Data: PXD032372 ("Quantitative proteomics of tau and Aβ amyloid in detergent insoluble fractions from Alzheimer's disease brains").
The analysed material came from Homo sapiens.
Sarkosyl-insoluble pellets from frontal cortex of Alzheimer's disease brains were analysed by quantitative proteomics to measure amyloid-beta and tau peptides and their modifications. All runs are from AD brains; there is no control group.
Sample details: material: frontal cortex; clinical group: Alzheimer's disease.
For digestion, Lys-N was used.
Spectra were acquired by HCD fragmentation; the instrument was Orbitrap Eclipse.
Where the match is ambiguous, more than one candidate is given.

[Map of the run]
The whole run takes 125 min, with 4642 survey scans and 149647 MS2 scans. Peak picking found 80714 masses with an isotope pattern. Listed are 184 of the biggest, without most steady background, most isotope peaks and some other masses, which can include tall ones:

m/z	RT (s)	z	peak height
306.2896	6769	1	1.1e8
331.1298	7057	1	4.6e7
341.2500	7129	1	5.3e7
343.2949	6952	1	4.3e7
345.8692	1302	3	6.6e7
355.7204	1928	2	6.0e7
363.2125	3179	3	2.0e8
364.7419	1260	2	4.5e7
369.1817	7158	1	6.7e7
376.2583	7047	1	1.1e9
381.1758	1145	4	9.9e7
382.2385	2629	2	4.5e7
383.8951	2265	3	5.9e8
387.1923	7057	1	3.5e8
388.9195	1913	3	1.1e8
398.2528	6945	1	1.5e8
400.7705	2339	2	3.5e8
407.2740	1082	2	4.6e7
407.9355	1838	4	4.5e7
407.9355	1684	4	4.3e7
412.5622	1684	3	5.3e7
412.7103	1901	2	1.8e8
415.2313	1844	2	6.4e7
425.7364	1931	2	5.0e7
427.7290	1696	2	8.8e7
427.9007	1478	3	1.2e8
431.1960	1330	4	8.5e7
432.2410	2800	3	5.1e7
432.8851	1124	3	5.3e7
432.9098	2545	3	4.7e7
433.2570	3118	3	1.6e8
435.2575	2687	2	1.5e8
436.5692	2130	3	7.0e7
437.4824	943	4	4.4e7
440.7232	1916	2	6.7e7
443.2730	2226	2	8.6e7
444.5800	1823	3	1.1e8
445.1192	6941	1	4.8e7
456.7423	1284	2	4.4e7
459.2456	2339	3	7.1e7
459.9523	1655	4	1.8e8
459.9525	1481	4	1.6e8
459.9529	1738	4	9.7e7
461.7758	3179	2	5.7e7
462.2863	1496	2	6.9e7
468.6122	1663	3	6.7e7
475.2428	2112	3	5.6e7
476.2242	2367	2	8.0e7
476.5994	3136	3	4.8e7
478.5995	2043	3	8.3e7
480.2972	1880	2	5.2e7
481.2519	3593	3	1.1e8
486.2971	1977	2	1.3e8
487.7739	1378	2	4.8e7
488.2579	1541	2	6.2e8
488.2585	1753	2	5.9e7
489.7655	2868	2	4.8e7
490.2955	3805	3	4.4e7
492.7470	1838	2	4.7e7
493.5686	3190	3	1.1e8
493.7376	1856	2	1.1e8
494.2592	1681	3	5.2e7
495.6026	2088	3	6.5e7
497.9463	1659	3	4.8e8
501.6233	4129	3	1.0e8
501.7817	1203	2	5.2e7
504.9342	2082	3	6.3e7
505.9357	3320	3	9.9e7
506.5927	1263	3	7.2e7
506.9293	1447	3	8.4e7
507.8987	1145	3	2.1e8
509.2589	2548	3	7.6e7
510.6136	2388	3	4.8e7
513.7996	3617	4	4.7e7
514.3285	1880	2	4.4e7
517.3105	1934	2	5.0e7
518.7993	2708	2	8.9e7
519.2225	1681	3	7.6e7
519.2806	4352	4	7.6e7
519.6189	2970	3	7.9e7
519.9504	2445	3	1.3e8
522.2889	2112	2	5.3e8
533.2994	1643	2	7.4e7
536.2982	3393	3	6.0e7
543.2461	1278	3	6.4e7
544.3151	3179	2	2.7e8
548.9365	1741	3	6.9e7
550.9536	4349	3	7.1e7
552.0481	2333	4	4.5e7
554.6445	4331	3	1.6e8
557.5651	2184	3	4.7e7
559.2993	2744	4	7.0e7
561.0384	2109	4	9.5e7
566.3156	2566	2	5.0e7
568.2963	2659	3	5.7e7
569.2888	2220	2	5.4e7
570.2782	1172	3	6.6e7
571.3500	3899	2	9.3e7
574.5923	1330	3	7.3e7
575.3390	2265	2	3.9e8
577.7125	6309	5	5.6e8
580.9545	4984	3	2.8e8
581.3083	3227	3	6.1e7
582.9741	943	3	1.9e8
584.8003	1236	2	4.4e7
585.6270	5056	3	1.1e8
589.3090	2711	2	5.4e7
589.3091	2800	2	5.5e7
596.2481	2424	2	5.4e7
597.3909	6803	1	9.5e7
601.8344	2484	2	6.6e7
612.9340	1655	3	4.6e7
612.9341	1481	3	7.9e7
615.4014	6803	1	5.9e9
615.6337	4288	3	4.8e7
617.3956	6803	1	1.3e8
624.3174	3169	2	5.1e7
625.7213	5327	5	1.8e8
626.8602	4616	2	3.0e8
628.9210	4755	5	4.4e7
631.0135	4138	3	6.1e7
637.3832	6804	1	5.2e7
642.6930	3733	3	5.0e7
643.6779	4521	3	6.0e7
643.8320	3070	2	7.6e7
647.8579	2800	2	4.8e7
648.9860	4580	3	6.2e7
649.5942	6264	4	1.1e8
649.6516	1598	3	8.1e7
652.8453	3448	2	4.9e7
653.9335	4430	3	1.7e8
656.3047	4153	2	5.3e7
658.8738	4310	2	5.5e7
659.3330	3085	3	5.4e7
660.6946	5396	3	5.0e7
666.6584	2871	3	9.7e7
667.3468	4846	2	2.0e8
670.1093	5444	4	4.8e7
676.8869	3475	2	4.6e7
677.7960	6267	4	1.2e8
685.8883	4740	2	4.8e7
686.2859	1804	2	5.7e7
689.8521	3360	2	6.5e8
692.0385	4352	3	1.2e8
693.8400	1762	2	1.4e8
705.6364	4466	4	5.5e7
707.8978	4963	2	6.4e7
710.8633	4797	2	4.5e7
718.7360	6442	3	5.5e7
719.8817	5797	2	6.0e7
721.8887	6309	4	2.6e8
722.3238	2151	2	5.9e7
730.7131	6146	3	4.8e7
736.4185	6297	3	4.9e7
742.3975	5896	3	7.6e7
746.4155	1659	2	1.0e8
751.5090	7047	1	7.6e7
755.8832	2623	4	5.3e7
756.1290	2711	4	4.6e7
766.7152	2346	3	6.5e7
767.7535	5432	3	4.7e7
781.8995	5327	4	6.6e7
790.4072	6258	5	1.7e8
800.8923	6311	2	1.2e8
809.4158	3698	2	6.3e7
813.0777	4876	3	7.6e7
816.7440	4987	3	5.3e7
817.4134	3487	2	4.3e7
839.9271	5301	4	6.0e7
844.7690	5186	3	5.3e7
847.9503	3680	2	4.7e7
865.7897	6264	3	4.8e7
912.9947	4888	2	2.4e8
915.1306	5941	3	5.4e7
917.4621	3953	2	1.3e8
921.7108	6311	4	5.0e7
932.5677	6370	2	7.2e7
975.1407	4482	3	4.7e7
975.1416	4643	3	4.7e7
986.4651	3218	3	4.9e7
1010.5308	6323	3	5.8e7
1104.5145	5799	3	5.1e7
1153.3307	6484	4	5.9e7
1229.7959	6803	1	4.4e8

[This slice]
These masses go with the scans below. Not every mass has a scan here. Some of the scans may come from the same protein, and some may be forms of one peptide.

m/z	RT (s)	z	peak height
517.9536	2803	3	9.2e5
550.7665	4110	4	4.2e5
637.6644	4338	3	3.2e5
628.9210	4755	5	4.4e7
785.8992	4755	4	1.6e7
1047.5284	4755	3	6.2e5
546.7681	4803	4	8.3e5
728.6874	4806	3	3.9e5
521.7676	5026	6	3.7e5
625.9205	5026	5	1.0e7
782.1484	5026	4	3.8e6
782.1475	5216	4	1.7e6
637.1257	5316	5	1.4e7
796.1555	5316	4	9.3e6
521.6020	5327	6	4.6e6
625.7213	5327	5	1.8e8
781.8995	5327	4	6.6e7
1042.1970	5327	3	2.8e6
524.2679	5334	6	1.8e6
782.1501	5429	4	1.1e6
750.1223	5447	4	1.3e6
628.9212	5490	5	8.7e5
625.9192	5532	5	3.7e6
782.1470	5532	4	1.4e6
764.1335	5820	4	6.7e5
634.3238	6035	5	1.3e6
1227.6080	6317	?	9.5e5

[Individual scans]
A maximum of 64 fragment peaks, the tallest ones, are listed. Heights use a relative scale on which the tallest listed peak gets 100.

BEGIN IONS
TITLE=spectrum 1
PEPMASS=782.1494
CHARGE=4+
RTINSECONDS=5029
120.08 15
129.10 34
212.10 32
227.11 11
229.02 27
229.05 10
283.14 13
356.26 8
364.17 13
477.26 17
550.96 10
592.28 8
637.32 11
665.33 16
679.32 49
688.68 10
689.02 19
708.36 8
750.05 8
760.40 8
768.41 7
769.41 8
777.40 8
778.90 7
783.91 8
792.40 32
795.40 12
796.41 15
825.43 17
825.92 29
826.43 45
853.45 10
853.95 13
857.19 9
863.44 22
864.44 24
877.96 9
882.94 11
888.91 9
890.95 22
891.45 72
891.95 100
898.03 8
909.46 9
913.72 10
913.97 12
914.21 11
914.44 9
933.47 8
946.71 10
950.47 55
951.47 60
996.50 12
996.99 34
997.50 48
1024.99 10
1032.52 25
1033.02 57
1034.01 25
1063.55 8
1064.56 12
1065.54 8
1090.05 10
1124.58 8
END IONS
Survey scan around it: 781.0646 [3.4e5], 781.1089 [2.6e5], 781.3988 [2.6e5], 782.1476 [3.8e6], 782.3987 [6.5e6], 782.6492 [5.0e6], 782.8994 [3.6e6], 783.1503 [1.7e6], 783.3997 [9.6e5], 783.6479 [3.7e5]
Call: KKVADALTN[Deamidated]AVAHVDDMPNALSALSDLHAH (0.75)
Fragment annotation:
b2(2+)	129.10
y2	227.11
PNA internal	283.14
b3	356.26
y3	364.17
y4	477.26
y5	592.28
y6	679.32
y7	792.40
b16(2+)	825.43
b16(2+) M+1	825.92
b16(2+) M+2	826.43
y8	863.44
y8 M+1	864.44
b17(2+)	890.95
y9	950.47
y9 M+1	951.47
b19(2+)	996.50
y10	1063.55

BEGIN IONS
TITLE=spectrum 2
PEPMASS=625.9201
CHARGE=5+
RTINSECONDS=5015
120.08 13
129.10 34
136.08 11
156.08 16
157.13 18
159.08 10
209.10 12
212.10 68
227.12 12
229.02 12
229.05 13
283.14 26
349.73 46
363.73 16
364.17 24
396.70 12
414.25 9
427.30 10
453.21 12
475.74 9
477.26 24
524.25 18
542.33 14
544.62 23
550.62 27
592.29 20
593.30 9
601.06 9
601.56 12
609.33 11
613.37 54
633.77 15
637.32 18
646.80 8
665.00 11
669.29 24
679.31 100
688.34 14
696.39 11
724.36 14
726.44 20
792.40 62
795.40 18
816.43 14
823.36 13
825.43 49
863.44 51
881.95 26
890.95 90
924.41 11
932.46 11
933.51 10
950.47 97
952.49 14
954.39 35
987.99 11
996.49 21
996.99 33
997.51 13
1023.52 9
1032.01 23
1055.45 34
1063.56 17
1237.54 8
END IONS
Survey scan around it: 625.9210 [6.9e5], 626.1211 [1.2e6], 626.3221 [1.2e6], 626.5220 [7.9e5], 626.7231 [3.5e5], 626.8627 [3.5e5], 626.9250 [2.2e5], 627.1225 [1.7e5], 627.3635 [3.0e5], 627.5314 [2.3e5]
Call: KKVADALTN[Deamidated]AVAHVDDMPNALSALSDLHAH (0.85)
Fragment annotation:
b2(2+)	129.10
y1	156.08
SA internal	159.08
y2-18	209.10
PN internal	212.10
y2	227.12
PNA internal	283.14
b7(2+)	363.73
y3	364.17
y7(2+)	396.70
b8(2+)	414.25
b4	427.30
SDLH internal	453.21
y9(2+)	475.74
y4	477.26
b5	542.33
b16(3+)	550.62
y5	592.29
b6	613.37
y6	679.31
b20(3+)	688.34
b7	726.44
y7	792.40
b24(3+)	816.43
b16(2+)	825.43
y8	863.44
b17-18(2+)	881.95
b17(2+)	890.95
y9-18	932.46
y9	950.47
b19-17(2+)	987.99
b19(2+)	996.49
b19(2+) M+1	996.99
b20(2+)	1032.01
y10	1063.56

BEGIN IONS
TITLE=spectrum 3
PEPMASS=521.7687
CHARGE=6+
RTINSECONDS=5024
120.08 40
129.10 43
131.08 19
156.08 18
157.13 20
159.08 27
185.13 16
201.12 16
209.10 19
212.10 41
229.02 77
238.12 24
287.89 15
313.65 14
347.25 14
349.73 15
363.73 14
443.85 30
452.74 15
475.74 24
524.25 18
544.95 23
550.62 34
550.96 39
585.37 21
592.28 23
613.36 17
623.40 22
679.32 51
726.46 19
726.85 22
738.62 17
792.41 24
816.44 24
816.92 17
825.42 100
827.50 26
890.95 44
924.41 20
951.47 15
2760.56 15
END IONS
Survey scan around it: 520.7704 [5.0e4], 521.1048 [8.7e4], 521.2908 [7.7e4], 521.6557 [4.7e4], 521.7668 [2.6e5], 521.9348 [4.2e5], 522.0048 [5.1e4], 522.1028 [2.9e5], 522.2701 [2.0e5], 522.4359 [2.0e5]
Same neutral mass as scan 2, in a different charge state and at about the same time. Shared peaks include scan 2's b16(3+), b17(2+), b24(3+), y1, y5, y6, y7 and y9(2+).
Call: KKVADALTN[Deamidated]AVAHVDDMPNALSALSDLHAH (0.75)
Fragment annotation:
b2(2+)	129.10
SA-28 internal	131.08
y1	156.08
AL-28 internal	157.13
SA internal	159.08
AL internal	185.13
LS internal	201.12
y2-18	209.10
PN internal	212.10
b7(2+)	363.73
y9(2+)	475.74
b16(3+)	550.62
b16(3+) M+1	550.96
y5	592.28
b6	613.36
y6	679.32
b7	726.46
y7	792.41
b24(3+)	816.44
b16-17(2+)	816.92
b16(2+)	825.42
b8	827.50
b17(2+)	890.95

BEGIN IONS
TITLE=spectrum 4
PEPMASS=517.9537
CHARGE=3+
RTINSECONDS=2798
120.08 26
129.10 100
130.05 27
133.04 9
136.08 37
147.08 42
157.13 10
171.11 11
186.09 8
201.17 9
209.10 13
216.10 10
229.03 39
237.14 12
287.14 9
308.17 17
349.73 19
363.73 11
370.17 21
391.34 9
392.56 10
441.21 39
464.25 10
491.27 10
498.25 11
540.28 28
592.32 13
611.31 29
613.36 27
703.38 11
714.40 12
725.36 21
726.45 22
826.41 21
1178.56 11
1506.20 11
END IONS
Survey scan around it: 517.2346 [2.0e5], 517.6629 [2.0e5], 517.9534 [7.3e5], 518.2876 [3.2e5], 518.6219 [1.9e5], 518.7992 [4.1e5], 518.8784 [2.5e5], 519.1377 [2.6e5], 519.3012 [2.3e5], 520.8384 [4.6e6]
Against scan 2, the neutral mass is about 1573.72 Da lighter. Shared peaks include scan 2's b2(2+), b6, b7 and b7(2+).
Call: KKVADALTNAVAHVD (0.99)
Fragment annotation:
b2(2+)	129.10
VA internal	171.11
NA internal	186.09
AH internal	209.10
TN internal	216.10
HV internal	237.14
VAH internal	308.17
b7(2+)	363.73
y3	370.17
y4	441.21
y5	540.28
y6	611.31
b6	613.36
y14-18(2+)	703.38
y7	725.36
b7	726.45
y8	826.41

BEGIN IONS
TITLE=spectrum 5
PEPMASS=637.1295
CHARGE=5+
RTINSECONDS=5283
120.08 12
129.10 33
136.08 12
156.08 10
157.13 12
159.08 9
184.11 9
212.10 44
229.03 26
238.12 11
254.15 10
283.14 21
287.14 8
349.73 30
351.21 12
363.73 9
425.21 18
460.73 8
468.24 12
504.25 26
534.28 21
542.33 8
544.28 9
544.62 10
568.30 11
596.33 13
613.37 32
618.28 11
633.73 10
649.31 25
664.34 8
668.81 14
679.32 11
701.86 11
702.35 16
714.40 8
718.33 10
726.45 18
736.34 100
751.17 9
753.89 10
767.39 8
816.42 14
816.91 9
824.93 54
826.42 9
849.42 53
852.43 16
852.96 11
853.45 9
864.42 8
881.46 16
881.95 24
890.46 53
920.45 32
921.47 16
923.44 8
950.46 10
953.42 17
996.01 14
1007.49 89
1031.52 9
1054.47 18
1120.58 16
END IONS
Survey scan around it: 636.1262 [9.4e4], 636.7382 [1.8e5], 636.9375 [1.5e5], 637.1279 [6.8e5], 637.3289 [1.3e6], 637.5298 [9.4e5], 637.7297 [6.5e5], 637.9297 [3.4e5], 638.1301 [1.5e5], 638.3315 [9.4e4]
Compared with scan 2, this peptide measures about 56.05 Da heavier. Recurring here: that scan's b2(2+), b5, b6, b7, b7(2+) and y1.
Call: KKVADALTNAVAHVDDMPNALSALSDLH[Carbamidomethyl]AH (0.60); else KKVADALTNAVAHVDDMPNALSALSDLHAH[Carbamidomethyl] (0.10)
The doubt is over which residue is modified.
Fragment annotation (first sequence):
b2(2+)	129.10
y1	156.08
SA internal	159.08
PN-28 internal	184.11
PN internal	212.10
PNA internal	283.14
TNA internal	287.14
b7(2+)	363.73
y7(2+)	425.21
y8(2+)	460.73
y13(3+)	468.24
y9(2+)	504.25
y4	534.28
b5	542.33
b6-17	596.33
b6	613.37
p-17(5+)	633.73
y5	649.31
b19(3+)	664.34
y13(2+)	701.86
y6-18	718.33
b7	726.45
y6	736.34
b16-17(2+)	816.42
b16(2+)	824.93
y7	849.42
b17-18(2+)	881.46
b17-17(2+)	881.95
b17(2+)	890.46
y8	920.45
y17-17(2+)	923.44
b19(2+)	996.01
y9	1007.49
b20(2+)	1031.52
y10	1120.58

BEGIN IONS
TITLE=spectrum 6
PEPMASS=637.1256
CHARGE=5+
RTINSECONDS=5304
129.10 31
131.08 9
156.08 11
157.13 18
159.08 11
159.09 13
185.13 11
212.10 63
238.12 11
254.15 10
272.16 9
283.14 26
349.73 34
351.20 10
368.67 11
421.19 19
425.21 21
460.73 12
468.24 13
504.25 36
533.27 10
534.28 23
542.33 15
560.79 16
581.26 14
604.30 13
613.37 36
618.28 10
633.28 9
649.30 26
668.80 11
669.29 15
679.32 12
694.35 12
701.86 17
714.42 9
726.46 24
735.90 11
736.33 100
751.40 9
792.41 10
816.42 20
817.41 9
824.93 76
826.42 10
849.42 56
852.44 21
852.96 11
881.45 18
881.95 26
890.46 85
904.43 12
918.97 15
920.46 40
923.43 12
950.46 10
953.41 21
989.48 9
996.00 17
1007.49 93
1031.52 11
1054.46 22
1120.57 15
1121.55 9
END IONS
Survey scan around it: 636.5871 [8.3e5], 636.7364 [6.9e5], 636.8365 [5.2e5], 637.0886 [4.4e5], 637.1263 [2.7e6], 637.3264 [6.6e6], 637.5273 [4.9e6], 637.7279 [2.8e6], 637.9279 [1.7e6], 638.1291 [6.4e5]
Compared with scan 2, this peptide measures about 56.03 Da heavier. Shared peaks include scan 2's b2(2+), b5, b6 and y1.
Call: KKVADALTNAVAHVDDMPNALSALSDLH[Carbamidomethyl]AH (0.60); else KKVADALTNAVAHVDDMPNALSALSDLHAH[Carbamidomethyl] (0.10)
The doubt is over which residue is modified.
Fragment annotation (first sequence):
b2(2+)	129.10
SA-28 internal	131.08
y1	156.08
AL-28 internal	157.13
SA internal	159.08
AL internal	185.13
PN internal	212.10
ALS-18 internal	254.15
ALS internal	272.16
PNA internal	283.14
y6(2+)	368.67
y3	421.19
y7(2+)	425.21
y8(2+)	460.73
y13(3+)	468.24
y9(2+)	504.25
y4	534.28
b5	542.33
y10(2+)	560.79
b6	613.37
y5	649.30
y13(2+)	701.86
y6	736.33
b16-17(2+)	816.42
b16(2+)	824.93
y7	849.42
b17-18(2+)	881.45
b17-17(2+)	881.95
b17(2+)	890.46
y8	920.46
y17-17(2+)	923.43
y9-18	989.48
b19(2+)	996.00
y9	1007.49
b20(2+)	1031.52
y10	1120.57

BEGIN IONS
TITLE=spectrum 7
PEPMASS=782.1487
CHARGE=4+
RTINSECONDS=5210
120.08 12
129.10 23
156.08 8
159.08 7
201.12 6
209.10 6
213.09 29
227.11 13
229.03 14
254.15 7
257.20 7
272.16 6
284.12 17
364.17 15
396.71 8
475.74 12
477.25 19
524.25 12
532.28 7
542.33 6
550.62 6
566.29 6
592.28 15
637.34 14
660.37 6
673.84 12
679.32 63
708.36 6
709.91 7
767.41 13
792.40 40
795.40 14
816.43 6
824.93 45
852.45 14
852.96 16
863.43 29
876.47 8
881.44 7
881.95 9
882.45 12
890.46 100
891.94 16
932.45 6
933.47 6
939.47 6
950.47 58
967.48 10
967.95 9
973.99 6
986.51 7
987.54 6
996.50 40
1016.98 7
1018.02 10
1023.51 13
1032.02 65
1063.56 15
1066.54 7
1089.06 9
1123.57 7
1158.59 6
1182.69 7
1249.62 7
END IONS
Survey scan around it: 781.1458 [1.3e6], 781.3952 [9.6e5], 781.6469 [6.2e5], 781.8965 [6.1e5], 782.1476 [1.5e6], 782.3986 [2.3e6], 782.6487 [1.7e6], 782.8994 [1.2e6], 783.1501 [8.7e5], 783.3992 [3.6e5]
The same neutral mass as scan 2, in a different charge state, but 3 min later. A modification may sit on another residue here, which would move the fragments between the two sites. The peaks in common include scan 2's y5, y6, y7, y7(2+), y8, y9, y9(2+) and y10.
Call: KKVADALTNAVAHVDDMPN[Deamidated]ALSALSDLHAH (0.98)
Fragment annotation:
b2(2+)	129.10
y1	156.08
SA internal	159.08
LS internal	201.12
y2-18	209.10
PN[Deamidated] internal	213.09
y2	227.11
ALS-18 internal	254.15
b2	257.20
ALS internal	272.16
PN[Deamidated]A internal	284.12
y3	364.17
y7(2+)	396.71
y9(2+)	475.74
y4	477.25
y10(2+)	532.28
b5	542.33
y5	592.28
y13(2+)	673.84
y6	679.32
b14(2+)	709.91
y7	792.40
b24(3+)	816.43
b16(2+)	824.93
y8	863.43
b17-18(2+)	881.44
b17-17(2+)	881.95
b17-17(2+) M+1	882.45
b17(2+)	890.46
y9-18	932.45
y9	950.47
b19(2+)	996.50
b20-17(2+)	1023.51
b20(2+)	1032.02
y10	1063.56
b22-17(2+)	1123.57
b23-18(2+)	1158.59
b12	1182.69
y12	1249.62

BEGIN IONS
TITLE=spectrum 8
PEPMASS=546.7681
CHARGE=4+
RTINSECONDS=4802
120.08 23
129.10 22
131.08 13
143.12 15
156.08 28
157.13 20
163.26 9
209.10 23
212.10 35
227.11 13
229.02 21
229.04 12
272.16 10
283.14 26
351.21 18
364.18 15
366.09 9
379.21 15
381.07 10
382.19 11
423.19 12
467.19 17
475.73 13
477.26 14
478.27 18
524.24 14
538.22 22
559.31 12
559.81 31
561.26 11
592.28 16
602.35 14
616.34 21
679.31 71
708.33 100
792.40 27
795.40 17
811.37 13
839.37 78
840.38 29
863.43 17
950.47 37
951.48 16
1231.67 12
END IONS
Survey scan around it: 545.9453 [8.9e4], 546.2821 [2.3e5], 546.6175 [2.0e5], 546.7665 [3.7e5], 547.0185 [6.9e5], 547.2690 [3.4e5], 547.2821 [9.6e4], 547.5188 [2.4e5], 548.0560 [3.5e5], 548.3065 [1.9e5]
Compared with scan 2, the neutral mass is about 941.52 Da lighter. Recurring here: that scan's y3, y4, y5, y6, y7, y8, y9 and y9(2+). Moved by the same mass, divided by the ion's charge: scan 2's b20(2+) to 561.26 (b11(2+) here).
Call: AVAHVDDMPNALSALSDLHAH (0.99)
Fragment annotation:
a2	143.12
y1	156.08
y2-18	209.10
PN internal	212.10
y2	227.11
ALS internal	272.16
PNA internal	283.14
y3	364.18
b4	379.21
HVDD internal	467.19
y9(2+)	475.73
y4	477.26
b5	478.27
b11(2+)	561.26
y5	592.28
y6	679.31
b7	708.33
y7	792.40
a8	811.37
b8	839.37
y8	863.43
y9	950.47

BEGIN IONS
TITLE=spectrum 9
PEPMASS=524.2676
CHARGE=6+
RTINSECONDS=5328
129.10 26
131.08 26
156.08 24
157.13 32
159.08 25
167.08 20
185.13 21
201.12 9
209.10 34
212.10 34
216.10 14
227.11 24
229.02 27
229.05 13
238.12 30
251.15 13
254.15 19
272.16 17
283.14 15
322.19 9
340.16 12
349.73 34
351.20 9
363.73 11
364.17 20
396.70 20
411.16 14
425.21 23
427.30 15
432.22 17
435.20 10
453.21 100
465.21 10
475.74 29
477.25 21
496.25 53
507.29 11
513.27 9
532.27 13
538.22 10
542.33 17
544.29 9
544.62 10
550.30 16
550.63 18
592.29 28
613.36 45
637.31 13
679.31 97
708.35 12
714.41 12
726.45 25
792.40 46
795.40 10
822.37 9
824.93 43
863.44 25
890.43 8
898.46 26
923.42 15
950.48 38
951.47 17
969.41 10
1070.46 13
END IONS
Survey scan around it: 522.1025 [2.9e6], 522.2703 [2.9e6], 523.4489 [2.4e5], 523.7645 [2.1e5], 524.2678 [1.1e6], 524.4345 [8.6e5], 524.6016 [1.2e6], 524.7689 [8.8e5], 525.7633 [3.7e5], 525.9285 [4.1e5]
Against scan 7, this peptide measures about 15.00 Da heavier. The peaks in common include scan 7's y5, y6, y7, y7(2+), y8, y9, y9(2+) and y10(2+).
Call: KKVADALTNAVAHVDDM[Oxidation]PNALSALSDLHAH (0.99)
Fragment annotation:
b2(2+)	129.10
SA-28 internal	131.08
y1	156.08
AL-28 internal	157.13
SA internal	159.08
AL internal	185.13
LS internal	201.12
y2-18	209.10
PN internal	212.10
TN internal	216.10
y2	227.11
LH internal	251.15
ALS-18 internal	254.15
ALS internal	272.16
PNA internal	283.14
y6(2+)	340.16
b7(2+)	363.73
y3	364.17
y7(2+)	396.70
b4	427.30
y8(2+)	432.22
SDLH internal	453.21
y9(2+)	475.74
y4	477.25
y10(2+)	532.27
b5	542.33
b16(3+)	550.30
b16(3+) M+1	550.63
y5	592.29
b6	613.36
y6	679.31
b7	726.45
y7	792.40
b16(2+)	824.93
y8	863.44
b17(2+)	898.46
y9	950.48

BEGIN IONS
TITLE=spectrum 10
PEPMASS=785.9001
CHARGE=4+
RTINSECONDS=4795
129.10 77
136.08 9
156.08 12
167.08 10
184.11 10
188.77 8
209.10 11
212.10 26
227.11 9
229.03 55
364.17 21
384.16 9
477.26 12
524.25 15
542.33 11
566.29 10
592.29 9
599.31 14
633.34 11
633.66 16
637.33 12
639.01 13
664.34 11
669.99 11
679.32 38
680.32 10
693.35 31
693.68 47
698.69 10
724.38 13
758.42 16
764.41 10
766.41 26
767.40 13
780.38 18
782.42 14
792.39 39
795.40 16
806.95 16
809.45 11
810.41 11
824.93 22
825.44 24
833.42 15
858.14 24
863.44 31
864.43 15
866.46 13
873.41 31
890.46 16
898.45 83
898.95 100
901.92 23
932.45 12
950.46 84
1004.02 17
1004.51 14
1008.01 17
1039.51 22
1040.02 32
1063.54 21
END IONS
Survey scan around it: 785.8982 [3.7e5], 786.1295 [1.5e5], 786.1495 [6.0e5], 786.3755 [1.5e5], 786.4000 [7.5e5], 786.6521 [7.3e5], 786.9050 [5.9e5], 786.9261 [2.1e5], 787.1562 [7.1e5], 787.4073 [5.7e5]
Same neutral mass as scan 9, at another charge, but 9 min earlier. Recurring here: scan 9's y2, y3, y4, y5, y6, y7, y8 and y9.
Call: KKVADALTNAVAHVDDM[Oxidation]PNALSALSDLHAH (0.99)
Fragment annotation:
b2(2+)	129.10
y1	156.08
PN-28 internal	184.11
y2-18	209.10
PN internal	212.10
y2	227.11
y3	364.17
y4	477.26
b5	542.33
y5	592.29
b17(3+)	599.31
y13-18(2+)	664.34
y6	679.32
b20(3+)	693.35
b20(3+) M+1	693.68
b15-18(2+)	758.42
y7	792.39
b16(2+)	824.93
b16(2+) M+1	825.44
y8	863.44
b17(2+)	898.45
b17(2+) M+1	898.95
y9-18	932.45
y9	950.46
b19(2+)	1004.02
b20(2+)	1039.51
b20(2+) M+1	1040.02
y10	1063.54

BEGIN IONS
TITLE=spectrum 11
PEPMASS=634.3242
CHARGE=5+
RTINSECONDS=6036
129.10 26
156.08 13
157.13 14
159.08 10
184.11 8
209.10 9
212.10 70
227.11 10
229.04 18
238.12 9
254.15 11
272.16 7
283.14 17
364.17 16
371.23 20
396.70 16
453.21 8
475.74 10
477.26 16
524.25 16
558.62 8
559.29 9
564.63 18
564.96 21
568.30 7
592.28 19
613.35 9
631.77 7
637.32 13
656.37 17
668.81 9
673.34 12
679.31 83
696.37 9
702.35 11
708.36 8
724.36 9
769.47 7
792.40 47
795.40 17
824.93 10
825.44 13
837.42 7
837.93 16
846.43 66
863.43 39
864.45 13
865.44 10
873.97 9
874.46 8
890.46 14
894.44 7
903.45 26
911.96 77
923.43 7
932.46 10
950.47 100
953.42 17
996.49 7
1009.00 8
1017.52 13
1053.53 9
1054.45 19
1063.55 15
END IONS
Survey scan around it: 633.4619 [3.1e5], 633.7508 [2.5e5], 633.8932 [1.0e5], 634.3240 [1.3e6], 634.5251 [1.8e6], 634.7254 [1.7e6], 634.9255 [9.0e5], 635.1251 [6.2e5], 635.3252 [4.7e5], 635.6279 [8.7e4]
Against scan 10, this peptide measures about 27.01 Da heavier. The peaks in common include scan 10's y3, y4, y5, y6, y7, y8, y9 and y10. Moved by the same mass, divided by the ion's charge: that scan's b17(2+) to 911.96, b19(2+) to 1017.52, b20(3+) to 702.35.
Call: [Carbamyl]-KKVADALTNAVAHVDDMPNALSALSDLHAH (0.60); else KK[Carbamyl]VADALTNAVAHVDDMPNALSALSDLHAH (0.25)
The doubt is over which residue is modified.
Fragment annotation (first sequence):
y1	156.08
SA internal	159.08
PN-28 internal	184.11
y2-18	209.10
PN internal	212.10
y2	227.11
ALS-18 internal	254.15
ALS internal	272.16
PNA internal	283.14
y3	364.17
y7(2+)	396.70
SDLH internal	453.21
y9(2+)	475.74
y4	477.26
b16(3+)	564.63
b16(3+) M+1	564.96
b5-17	568.30
y5	592.28
b12(2+)	613.35
b6	656.37
y13(2+)	673.34
y6	679.31
b20(3+)	702.35
b7	769.47
y7	792.40
b16-18(2+)	837.42
b16-17(2+)	837.93
b16(2+)	846.43
y8	863.43
b17-17(2+)	903.45
b17(2+)	911.96
y9-18	932.46
y9	950.47
b19-17(2+)	1009.00
b19(2+)	1017.52
y10	1063.55

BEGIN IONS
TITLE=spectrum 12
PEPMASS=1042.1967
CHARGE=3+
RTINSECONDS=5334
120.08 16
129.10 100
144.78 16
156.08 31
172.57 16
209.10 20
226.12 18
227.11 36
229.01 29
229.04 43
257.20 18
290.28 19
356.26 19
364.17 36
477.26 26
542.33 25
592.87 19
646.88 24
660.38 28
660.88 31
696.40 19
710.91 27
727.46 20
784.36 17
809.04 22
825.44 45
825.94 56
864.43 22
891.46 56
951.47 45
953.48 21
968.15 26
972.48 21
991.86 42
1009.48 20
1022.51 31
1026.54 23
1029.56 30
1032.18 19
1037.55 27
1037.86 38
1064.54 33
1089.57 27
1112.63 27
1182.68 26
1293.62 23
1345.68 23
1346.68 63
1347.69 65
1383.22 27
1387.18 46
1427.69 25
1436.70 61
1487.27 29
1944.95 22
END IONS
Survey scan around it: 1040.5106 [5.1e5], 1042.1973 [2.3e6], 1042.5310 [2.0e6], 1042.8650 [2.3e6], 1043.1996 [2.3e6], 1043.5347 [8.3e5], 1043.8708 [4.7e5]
Compared with scan 2, this peptide measures about 1.00 Da lighter. Recurring here: that scan's b2(2+), b5, y1, y2, y3 and y4.
Call: KKVADALTNAVAHVDDMPNALSALSDLHAH (0.90)
Fragment annotation:
b2(2+)	129.10
y1	156.08
y2-18	209.10
y2	227.11
b2	257.20
b3	356.26
y3	364.17
y4	477.26
b5	542.33
b13(2+)	660.38
b13(2+) M+1	660.88
b20-18(2+)	1022.51
b12	1182.68
y13	1345.68

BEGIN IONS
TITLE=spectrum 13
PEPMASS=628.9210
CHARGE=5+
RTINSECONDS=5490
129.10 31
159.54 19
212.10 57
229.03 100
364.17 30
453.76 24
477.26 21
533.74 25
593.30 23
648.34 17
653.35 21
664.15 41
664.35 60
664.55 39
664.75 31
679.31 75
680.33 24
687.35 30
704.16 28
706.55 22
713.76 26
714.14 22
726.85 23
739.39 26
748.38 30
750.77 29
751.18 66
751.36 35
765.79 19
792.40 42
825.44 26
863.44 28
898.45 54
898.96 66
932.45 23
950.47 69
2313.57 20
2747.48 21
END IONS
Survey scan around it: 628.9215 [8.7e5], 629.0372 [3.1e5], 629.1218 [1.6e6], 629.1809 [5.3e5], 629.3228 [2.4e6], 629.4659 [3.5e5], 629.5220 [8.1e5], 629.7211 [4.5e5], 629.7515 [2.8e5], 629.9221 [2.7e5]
Same neutral mass as scan 10, in a different charge state, but 12 min later. The peaks in common include that scan's b2(2+), b17(2+), y3, y4, y6, y7, y8 and y9.
Call: KKVADALTNAVAHVDDM[Oxidation]PNALSALSDLHAH (0.90)
Fragment annotation:
b2(2+)	129.10
y3	364.17
y4	477.26
y13-18(2+)	664.35
y6	679.31
y7	792.40
y8	863.44
b17(2+)	898.45
y9-18	932.45
y9	950.47

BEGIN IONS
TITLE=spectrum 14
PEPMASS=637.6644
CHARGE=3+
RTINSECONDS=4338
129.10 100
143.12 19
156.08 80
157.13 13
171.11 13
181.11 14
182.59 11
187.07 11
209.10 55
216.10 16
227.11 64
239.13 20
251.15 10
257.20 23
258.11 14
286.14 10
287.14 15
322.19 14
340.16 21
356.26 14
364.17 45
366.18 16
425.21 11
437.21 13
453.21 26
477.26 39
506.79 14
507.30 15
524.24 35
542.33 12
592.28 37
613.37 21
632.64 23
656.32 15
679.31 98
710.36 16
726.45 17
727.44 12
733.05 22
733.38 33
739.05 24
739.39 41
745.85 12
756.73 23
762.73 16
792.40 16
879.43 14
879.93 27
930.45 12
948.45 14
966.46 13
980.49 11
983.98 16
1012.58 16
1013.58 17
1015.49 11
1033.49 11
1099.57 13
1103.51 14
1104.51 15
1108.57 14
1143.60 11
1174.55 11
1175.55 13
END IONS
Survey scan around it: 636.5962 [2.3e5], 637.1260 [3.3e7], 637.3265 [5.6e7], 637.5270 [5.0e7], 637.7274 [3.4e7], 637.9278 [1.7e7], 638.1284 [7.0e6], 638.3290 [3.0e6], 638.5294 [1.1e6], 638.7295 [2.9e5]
Against scan 9, the neutral mass is about 1229.59 Da lighter. Shared peaks include that scan's b2(2+), b5, b6 and b7.
Call: KKVADALTNAVAHVDDM[Oxidation]P (0.50)
Fragment annotation:
b2(2+)	129.10
b2	257.20
b3	356.26
b10(2+)	506.79
b10(2+) M+1	507.30
b5	542.33
b6	613.37
b7	726.45
b10	1012.58
b10 M+1	1013.58

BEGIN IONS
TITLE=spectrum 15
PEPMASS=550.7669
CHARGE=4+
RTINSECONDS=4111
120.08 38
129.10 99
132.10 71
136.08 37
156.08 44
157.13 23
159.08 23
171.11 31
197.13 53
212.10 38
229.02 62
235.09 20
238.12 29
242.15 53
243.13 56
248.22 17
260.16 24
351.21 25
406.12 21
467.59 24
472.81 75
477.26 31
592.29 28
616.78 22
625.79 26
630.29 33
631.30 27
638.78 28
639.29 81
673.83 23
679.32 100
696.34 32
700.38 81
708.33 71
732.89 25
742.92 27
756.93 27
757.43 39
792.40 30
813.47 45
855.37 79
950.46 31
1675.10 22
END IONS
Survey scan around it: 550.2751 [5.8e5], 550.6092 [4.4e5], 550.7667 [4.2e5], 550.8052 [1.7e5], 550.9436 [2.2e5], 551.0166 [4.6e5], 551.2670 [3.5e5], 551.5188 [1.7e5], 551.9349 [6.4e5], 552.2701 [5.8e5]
Relative to scan 8, the neutral mass is about 16.00 Da heavier. Shared peaks include scan 8's b7, y1, y4, y5, y6, y7 and y9. Moved by the same mass: scan 8's b8 to 855.37.
Call: AVAHVDDM[Oxidation]PNALSALSDLHAH (0.99)
Fragment annotation:
y1	156.08
b2	171.11
b3	242.15
y4	477.26
y5	592.29
b12-18(2+)	616.78
b12(2+)	625.79
y6	679.32
b7	708.33
y7	792.40
b8	855.37
y9	950.46

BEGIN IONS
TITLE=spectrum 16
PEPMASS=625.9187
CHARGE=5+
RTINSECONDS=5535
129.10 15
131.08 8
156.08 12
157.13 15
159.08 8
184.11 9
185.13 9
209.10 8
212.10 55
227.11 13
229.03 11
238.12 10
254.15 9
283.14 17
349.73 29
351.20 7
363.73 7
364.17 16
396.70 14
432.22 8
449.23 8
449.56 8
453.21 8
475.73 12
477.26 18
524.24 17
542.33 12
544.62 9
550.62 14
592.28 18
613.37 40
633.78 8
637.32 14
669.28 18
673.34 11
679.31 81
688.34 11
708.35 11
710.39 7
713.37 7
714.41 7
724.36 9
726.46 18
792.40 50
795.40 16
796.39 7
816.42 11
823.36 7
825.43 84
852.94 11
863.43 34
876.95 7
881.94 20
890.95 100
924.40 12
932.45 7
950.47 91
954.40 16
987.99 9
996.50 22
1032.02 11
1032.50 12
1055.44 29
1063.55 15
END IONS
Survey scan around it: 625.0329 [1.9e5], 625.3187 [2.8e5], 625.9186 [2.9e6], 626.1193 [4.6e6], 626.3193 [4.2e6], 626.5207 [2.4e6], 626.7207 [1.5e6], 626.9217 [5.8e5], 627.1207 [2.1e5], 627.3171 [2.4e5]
Same precursor as scan 2, but 9 min later. Shared peaks include that scan's y5, y6, y7, y7(2+), y8, y9, y9(2+) and y10.
Call: KKVADALTN[Deamidated]AVAHVDDMPNALSALSDLHAH (0.90)
Fragment annotation:
b2(2+)	129.10
SA-28 internal	131.08
y1	156.08
AL-28 internal	157.13
SA internal	159.08
PN-28 internal	184.11
AL internal	185.13
y2-18	209.10
PN internal	212.10
y2	227.11
PNA internal	283.14
b7(2+)	363.73
y3	364.17
y7(2+)	396.70
y8(2+)	432.22
y13(3+)	449.23
y13(3+) M+1	449.56
SDLH internal	453.21
y9(2+)	475.73
y4	477.26
b5	542.33
b16(3+)	550.62
y5	592.28
b6	613.37
y13(2+)	673.34
y6	679.31
b20(3+)	688.34
b14(2+)	710.39
b7	726.46
y7	792.40
b24(3+)	816.42
b16(2+)	825.43
y8	863.43
b17-18(2+)	881.94
b17(2+)	890.95
y9-18	932.45
y9	950.47
b19-17(2+)	987.99
b19(2+)	996.50
b20(2+)	1032.02
y10	1063.55

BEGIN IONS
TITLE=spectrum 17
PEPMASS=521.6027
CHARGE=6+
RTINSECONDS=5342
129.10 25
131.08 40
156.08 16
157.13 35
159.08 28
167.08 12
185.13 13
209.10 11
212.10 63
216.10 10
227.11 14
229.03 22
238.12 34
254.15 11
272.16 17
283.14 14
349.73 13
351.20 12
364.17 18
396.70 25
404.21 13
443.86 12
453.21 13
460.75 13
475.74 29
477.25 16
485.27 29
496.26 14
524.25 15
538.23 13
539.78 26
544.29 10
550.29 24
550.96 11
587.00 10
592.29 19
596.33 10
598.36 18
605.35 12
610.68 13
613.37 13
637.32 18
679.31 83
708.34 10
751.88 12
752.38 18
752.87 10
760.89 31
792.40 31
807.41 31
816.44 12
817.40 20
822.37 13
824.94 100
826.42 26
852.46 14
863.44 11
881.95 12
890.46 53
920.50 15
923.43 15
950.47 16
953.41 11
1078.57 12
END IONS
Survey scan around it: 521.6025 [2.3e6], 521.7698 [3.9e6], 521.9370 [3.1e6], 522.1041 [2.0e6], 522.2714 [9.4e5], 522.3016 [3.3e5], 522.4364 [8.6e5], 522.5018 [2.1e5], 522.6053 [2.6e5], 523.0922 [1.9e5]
Same neutral mass as scan 12, at another charge and at about the same time. The peaks in common include scan 12's b2(2+), y1, y2, y3 and y4.
Call: KKVADALTNAVAHVDDMPNALSALSDLHAH (0.90)
Fragment annotation:
b2(2+)	129.10
y1	156.08
y2-18	209.10
y2	227.11
ALS-18 internal	254.15
ALS internal	272.16
PNA internal	283.14
y3	364.17
y7(2+)	396.70
SDLH internal	453.21
y9(2+)	475.74
y4	477.25
b16(3+)	550.29
y5	592.29
b6	613.37
y6	679.31
y7	792.40
b16(2+)	824.94
y8	863.44
b17-17(2+)	881.95
b17(2+)	890.46
y9	950.47

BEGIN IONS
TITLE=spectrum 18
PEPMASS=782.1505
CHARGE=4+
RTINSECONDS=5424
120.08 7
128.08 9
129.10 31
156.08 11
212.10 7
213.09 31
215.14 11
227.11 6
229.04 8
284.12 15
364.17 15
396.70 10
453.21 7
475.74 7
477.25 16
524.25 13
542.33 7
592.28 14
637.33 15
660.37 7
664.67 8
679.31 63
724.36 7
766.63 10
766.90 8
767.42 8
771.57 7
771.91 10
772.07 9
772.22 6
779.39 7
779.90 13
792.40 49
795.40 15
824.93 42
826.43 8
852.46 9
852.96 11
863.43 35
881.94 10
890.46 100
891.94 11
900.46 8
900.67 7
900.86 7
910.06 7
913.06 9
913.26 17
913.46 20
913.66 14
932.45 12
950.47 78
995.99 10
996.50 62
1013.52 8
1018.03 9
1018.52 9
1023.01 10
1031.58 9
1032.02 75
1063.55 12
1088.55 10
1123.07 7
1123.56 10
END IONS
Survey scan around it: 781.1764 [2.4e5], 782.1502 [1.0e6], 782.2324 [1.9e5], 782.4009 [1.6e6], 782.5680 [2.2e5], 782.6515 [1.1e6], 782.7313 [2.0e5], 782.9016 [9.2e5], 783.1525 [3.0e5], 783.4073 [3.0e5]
Same precursor as scan 7, but 4 min later. Shared peaks include that scan's y5, y6, y7, y7(2+), y8, y9, y9(2+) and y10.
Call: KKVADALTNAVAHVDDMPN[Deamidated]ALSALSDLHAH (0.80); else KKVADALTNAVAHVDDMPNALSALSDLHAH via the M+1 peak (0.15)
Deamidation and a 13C precursor both add about 1 Da.
Fragment annotation (first sequence):
b2(2+)	129.10
y1	156.08
PN[Deamidated] internal	213.09
LT internal	215.14
y2	227.11
PN[Deamidated]A internal	284.12
y3	364.17
y7(2+)	396.70
SDLH internal	453.21
y9(2+)	475.74
y4	477.25
b5	542.33
y5	592.28
b13(2+)	660.37
b19(3+)	664.67
y6	679.31
b15(2+)	767.42
y7	792.40
b16(2+)	824.93
y8	863.43
b17-17(2+)	881.94
b17(2+)	890.46
y9-18	932.45
y9	950.47
b19(2+)	996.50
b20-18(2+)	1023.01
b20(2+)	1032.02
y10	1063.55
b21(2+)	1088.55
b22-18(2+)	1123.07
b22-17(2+)	1123.56

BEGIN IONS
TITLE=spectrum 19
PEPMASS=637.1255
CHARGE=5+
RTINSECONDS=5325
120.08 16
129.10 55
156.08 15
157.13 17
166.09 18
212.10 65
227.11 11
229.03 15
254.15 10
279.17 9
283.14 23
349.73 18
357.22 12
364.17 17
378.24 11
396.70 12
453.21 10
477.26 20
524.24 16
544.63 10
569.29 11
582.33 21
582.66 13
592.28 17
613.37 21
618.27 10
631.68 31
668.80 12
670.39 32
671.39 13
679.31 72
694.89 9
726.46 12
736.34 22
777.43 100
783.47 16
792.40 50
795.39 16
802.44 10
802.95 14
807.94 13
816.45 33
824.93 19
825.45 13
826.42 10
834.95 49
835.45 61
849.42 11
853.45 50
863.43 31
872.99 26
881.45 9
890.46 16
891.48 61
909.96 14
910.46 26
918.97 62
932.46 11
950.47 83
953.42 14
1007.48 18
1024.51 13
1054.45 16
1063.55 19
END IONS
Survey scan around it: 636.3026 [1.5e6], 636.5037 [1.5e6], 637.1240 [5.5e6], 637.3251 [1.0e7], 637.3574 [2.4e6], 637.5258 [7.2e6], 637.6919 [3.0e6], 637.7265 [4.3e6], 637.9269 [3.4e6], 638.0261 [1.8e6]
Call: KK[Carbamidomethyl]VADALTNAVAHVDDMPNALSALSDLHAH (0.20); else KKVAD[Carbamidomethyl]ALTNAVAHVDDMPNALSALSDLHAH (0.20); else KKVADALTNAVAH[Carbamidomethyl]VDDMPNALSALSDLHAH (0.15); else KKVADALTNAVAHVD[Carbamidomethyl]DMPNALSALSDLHAH (0.05)
The doubt is over which residue is modified.
Fragment annotation (first sequence):
y1	156.08
y2	227.11
PNA internal	283.14
y3	364.17
y7(2+)	396.70
SDLH internal	453.21
y4	477.26
b16(3+)	569.29
b5-17	582.33
y5	592.28
b6	670.39
y6	679.31
b7	783.47
y7	792.40
b16(2+)	853.45
y8	863.43
b17-18(2+)	909.96
b17-17(2+)	910.46
b17(2+)	918.97
y9-18	932.46
y9	950.47
y19(2+)	1007.48
b19(2+)	1024.51
y10	1063.55

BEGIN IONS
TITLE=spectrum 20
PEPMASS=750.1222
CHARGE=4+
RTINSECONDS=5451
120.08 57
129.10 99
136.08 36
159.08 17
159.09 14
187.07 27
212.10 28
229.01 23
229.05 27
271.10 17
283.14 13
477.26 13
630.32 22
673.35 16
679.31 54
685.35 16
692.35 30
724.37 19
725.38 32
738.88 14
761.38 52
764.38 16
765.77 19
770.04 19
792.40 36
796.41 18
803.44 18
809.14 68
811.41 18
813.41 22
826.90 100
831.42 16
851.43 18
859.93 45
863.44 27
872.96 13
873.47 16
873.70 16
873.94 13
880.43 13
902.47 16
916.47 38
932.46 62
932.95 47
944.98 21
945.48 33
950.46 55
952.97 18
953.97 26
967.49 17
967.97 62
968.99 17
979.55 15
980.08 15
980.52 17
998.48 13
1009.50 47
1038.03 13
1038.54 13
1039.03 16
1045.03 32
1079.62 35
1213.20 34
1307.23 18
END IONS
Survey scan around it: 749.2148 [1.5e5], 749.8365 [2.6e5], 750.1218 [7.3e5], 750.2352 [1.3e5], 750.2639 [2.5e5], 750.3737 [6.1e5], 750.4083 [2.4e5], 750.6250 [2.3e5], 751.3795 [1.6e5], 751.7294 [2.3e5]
Against scan 16, this peptide measures about 128.10 Da lighter. Shared peaks include scan 16's y4, y6, y7, y8, y9 and y13(2+). Shifted by that mass, divided by the ion's charge: that scan's b16(2+) to 761.38 (b15(2+) here), b17(2+) to 826.90 (b16(2+) here), b19(2+) to 932.46 (b18(2+) here), b20(2+) to 967.97 (b19(2+) here).
Call: KVADALTN[Deamidated]AVAHVDDMPNALSALSDLHAH (0.75)
Fragment annotation:
PNA internal	283.14
y4	477.26
y13(2+)	673.35
y6	679.31
b15(2+)	761.38
y7	792.40
b16(2+)	826.90
y8	863.44
b18(2+)	932.46
y9	950.46
b19(2+)	967.97
y19-18(2+)	998.48
b11-17	1038.54

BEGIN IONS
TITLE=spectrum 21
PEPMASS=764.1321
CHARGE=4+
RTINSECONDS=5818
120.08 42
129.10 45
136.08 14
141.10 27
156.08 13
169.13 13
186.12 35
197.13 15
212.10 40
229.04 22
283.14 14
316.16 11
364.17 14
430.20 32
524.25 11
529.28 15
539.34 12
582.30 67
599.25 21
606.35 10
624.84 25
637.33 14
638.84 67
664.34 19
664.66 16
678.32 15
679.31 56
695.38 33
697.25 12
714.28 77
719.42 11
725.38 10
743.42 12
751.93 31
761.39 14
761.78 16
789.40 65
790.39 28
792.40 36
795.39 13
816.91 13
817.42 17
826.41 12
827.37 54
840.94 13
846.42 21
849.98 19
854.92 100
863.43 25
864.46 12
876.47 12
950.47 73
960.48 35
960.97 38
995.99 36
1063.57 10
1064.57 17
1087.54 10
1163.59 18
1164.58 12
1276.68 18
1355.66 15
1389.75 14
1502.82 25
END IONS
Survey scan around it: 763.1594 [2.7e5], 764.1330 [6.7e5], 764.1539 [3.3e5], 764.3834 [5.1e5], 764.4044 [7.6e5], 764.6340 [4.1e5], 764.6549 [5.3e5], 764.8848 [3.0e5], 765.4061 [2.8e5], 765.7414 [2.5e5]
Call: KVADALTNAVAH[Carbamidomethyl]VDDMPNALSALSDLHAH (0.15); else KVAD[Carbamidomethyl]ALTNAVAHVDDMPNALSALSDLHAH (0.05); else [Carbamidomethyl]-KVADALTNAVAHVDDMPNALSALSDLHAH (0.05)
The doubt is over which residue is modified.
Fragment annotation (first sequence):
b3-18(2+)	141.10
y1	156.08
PNA internal	283.14
y3	364.17
b12(2+)	624.84
y13-18(2+)	664.34
y6	679.31
b15(2+)	789.40
y7	792.40
b16(2+)	854.92
y8	863.43
y9	950.47
b18(2+)	960.48
b19(2+)	995.99
y10	1063.57
b21-17(2+)	1087.54

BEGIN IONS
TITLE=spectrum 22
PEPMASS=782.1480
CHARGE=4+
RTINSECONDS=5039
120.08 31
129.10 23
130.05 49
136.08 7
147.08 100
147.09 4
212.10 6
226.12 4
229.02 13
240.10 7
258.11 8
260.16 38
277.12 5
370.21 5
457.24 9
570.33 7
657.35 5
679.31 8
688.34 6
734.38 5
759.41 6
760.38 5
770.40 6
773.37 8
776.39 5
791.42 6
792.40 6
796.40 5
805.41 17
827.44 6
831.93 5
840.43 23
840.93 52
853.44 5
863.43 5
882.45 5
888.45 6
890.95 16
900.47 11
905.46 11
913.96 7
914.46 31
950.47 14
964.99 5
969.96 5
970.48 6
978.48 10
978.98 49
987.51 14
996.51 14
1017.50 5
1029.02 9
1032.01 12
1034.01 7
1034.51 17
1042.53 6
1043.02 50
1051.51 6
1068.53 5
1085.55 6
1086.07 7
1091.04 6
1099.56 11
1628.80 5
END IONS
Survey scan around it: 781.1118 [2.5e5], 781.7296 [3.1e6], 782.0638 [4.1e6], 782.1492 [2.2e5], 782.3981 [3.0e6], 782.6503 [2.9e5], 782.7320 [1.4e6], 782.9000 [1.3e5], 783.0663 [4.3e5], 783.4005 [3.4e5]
The same neutral mass as scan 2, at another charge and at about the same time. The peaks in common include that scan's b17(2+), b19(2+), b20(2+), b20(3+), y6, y7, y8 and y9.
Call: KKVADALTN[Deamidated]AVAHVDDMPNALSALSDLHAH (0.70)
Fragment annotation:
b2(2+)	129.10
y6	679.31
b20(3+)	688.34
b15-17(2+)	759.41
y7	792.40
y8	863.43
b17(2+)	890.95
y9	950.47
b19(2+)	996.51
b20(2+)	1032.01
p(3+)	1042.53

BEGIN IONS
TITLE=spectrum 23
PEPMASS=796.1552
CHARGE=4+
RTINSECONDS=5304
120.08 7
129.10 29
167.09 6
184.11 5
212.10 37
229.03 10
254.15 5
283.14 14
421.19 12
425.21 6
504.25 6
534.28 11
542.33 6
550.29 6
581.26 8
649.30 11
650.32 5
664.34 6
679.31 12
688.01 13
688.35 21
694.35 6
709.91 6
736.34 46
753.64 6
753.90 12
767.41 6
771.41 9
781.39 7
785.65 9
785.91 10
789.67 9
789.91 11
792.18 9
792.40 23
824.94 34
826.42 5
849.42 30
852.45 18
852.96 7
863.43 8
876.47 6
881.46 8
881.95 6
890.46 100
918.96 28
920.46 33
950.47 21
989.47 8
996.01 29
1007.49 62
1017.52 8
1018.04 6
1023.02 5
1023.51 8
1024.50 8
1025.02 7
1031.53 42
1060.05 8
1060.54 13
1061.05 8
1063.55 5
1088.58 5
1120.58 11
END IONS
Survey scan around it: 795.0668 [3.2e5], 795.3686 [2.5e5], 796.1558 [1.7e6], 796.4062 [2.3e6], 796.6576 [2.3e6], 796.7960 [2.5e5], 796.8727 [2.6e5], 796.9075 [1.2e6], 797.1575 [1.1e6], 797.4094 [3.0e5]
Call: KKVADALTNAVAHVDDMPNALSALSDLH[Carbamidomethyl]AH (0.40); else KKVADALTNAVAHVDDMPNALSALSDLHAH[Carbamidomethyl] (0.35)
The doubt is over which residue is modified.
Fragment annotation (first sequence):
b2(2+)	129.10
PN-28 internal	184.11
PN internal	212.10
PNA internal	283.14
y3	421.19
y7(2+)	425.21
y9(2+)	504.25
y4	534.28
b5	542.33
b16(3+)	550.29
y5	649.30
b19(3+)	664.34
b20(3+)	688.01
b20(3+) M+1	688.35
b14(2+)	709.91
y6	736.34
b16(2+)	824.94
y7	849.42
b17-17(2+)	881.95
b17(2+)	890.46
y8	920.46
y9-18	989.47
b19(2+)	996.01
y9	1007.49
b20-17(2+)	1023.02
b20-17(2+) M+1	1023.51
b20(2+)	1031.53
y10	1120.58

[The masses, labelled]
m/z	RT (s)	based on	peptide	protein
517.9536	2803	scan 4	KKVADALTNAVAHVD	HBA1 (or a close relative)
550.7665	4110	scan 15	AVAHVDDM[Oxidation]PNALSALSDLHAH	HBA1 (or a close relative)
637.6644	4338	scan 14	KKVADALTNAVAHVDDM[Oxidation]P (uncertain)	HBA1 (or a close relative), if the peptide is right
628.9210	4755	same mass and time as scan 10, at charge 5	KKVADALTNAVAHVDDM[Oxidation]PNALSALSDLHAH	HBA1 (or a close relative)
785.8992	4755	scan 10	KKVADALTNAVAHVDDM[Oxidation]PNALSALSDLHAH	HBA1 (or a close relative)
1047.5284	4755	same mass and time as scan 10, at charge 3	KKVADALTNAVAHVDDM[Oxidation]PNALSALSDLHAH	HBA1 (or a close relative)
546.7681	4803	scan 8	AVAHVDDMPNALSALSDLHAH	HBA1 (or a close relative)
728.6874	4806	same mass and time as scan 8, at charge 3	AVAHVDDMPNALSALSDLHAH	HBA1 (or a close relative)
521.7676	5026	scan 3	KKVADALTN[Deamidated]AVAHVDDMPNALSALSDLHAH (uncertain)	HBA1 (or a close relative), if the peptide is right
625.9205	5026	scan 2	KKVADALTN[Deamidated]AVAHVDDMPNALSALSDLHAH	HBA1 (or a close relative)
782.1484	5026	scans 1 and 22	KKVADALTN[Deamidated]AVAHVDDMPNALSALSDLHAH (uncertain)	HBA1 (or a close relative), if the peptide is right
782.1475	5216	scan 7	KKVADALTNAVAHVDDMPN[Deamidated]ALSALSDLHAH	HBA1 (or a close relative)
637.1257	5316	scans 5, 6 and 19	KKVADALTNAVAHVDDMPNALSALSDLH[Carbamidomethyl]AH (uncertain)	HBA1 (or a close relative), if the peptide is right
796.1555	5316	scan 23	KKVADALTNAVAHVDDMPNALSALSDLH[Carbamidomethyl]AH (only a guess)	HBA1 (or a close relative), if the peptide is right
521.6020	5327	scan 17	KKVADALTNAVAHVDDMPNALSALSDLHAH	HBA1 (or a close relative)
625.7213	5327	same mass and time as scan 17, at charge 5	KKVADALTNAVAHVDDMPNALSALSDLHAH	HBA1 (or a close relative)
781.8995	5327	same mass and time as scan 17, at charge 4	KKVADALTNAVAHVDDMPNALSALSDLHAH	HBA1 (or a close relative)
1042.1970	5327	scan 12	KKVADALTNAVAHVDDMPNALSALSDLHAH	HBA1 (or a close relative)
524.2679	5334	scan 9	KKVADALTNAVAHVDDM[Oxidation]PNALSALSDLHAH	HBA1 (or a close relative)
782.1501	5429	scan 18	KKVADALTNAVAHVDDMPN[Deamidated]ALSALSDLHAH (uncertain)	HBA1 (or a close relative)
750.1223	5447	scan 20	KVADALTN[Deamidated]AVAHVDDMPNALSALSDLHAH (uncertain)	HBA1 (or a close relative), if the peptide is right
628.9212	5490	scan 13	KKVADALTNAVAHVDDM[Oxidation]PNALSALSDLHAH	HBA1 (or a close relative)
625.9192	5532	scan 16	KKVADALTN[Deamidated]AVAHVDDMPNALSALSDLHAH	HBA1 (or a close relative)
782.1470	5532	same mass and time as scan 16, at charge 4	KKVADALTN[Deamidated]AVAHVDDMPNALSALSDLHAH	HBA1 (or a close relative)
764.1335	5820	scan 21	KVADALTNAVAH[Carbamidomethyl]VDDMPNALSALSDLHAH (only a guess)	HBA1 (or a close relative), if the peptide is right
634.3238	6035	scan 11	[Carbamyl]-KKVADALTNAVAHVDDMPNALSALSDLHAH (site uncertain)	HBA1 (or a close relative)
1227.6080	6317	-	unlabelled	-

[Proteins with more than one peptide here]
- Scans 2, 4, 7, 8, 9, 10, 11, 12, 13, 15, 16, 17 and 18: 3 peptides of Hemoglobin subunit alpha (HBA1, P69905). These scans cover residues 61-90 of its 142 residues. Scans 1, 3, 5, 6, 14, 19, 20, 21, 22 and 23 may belong here too.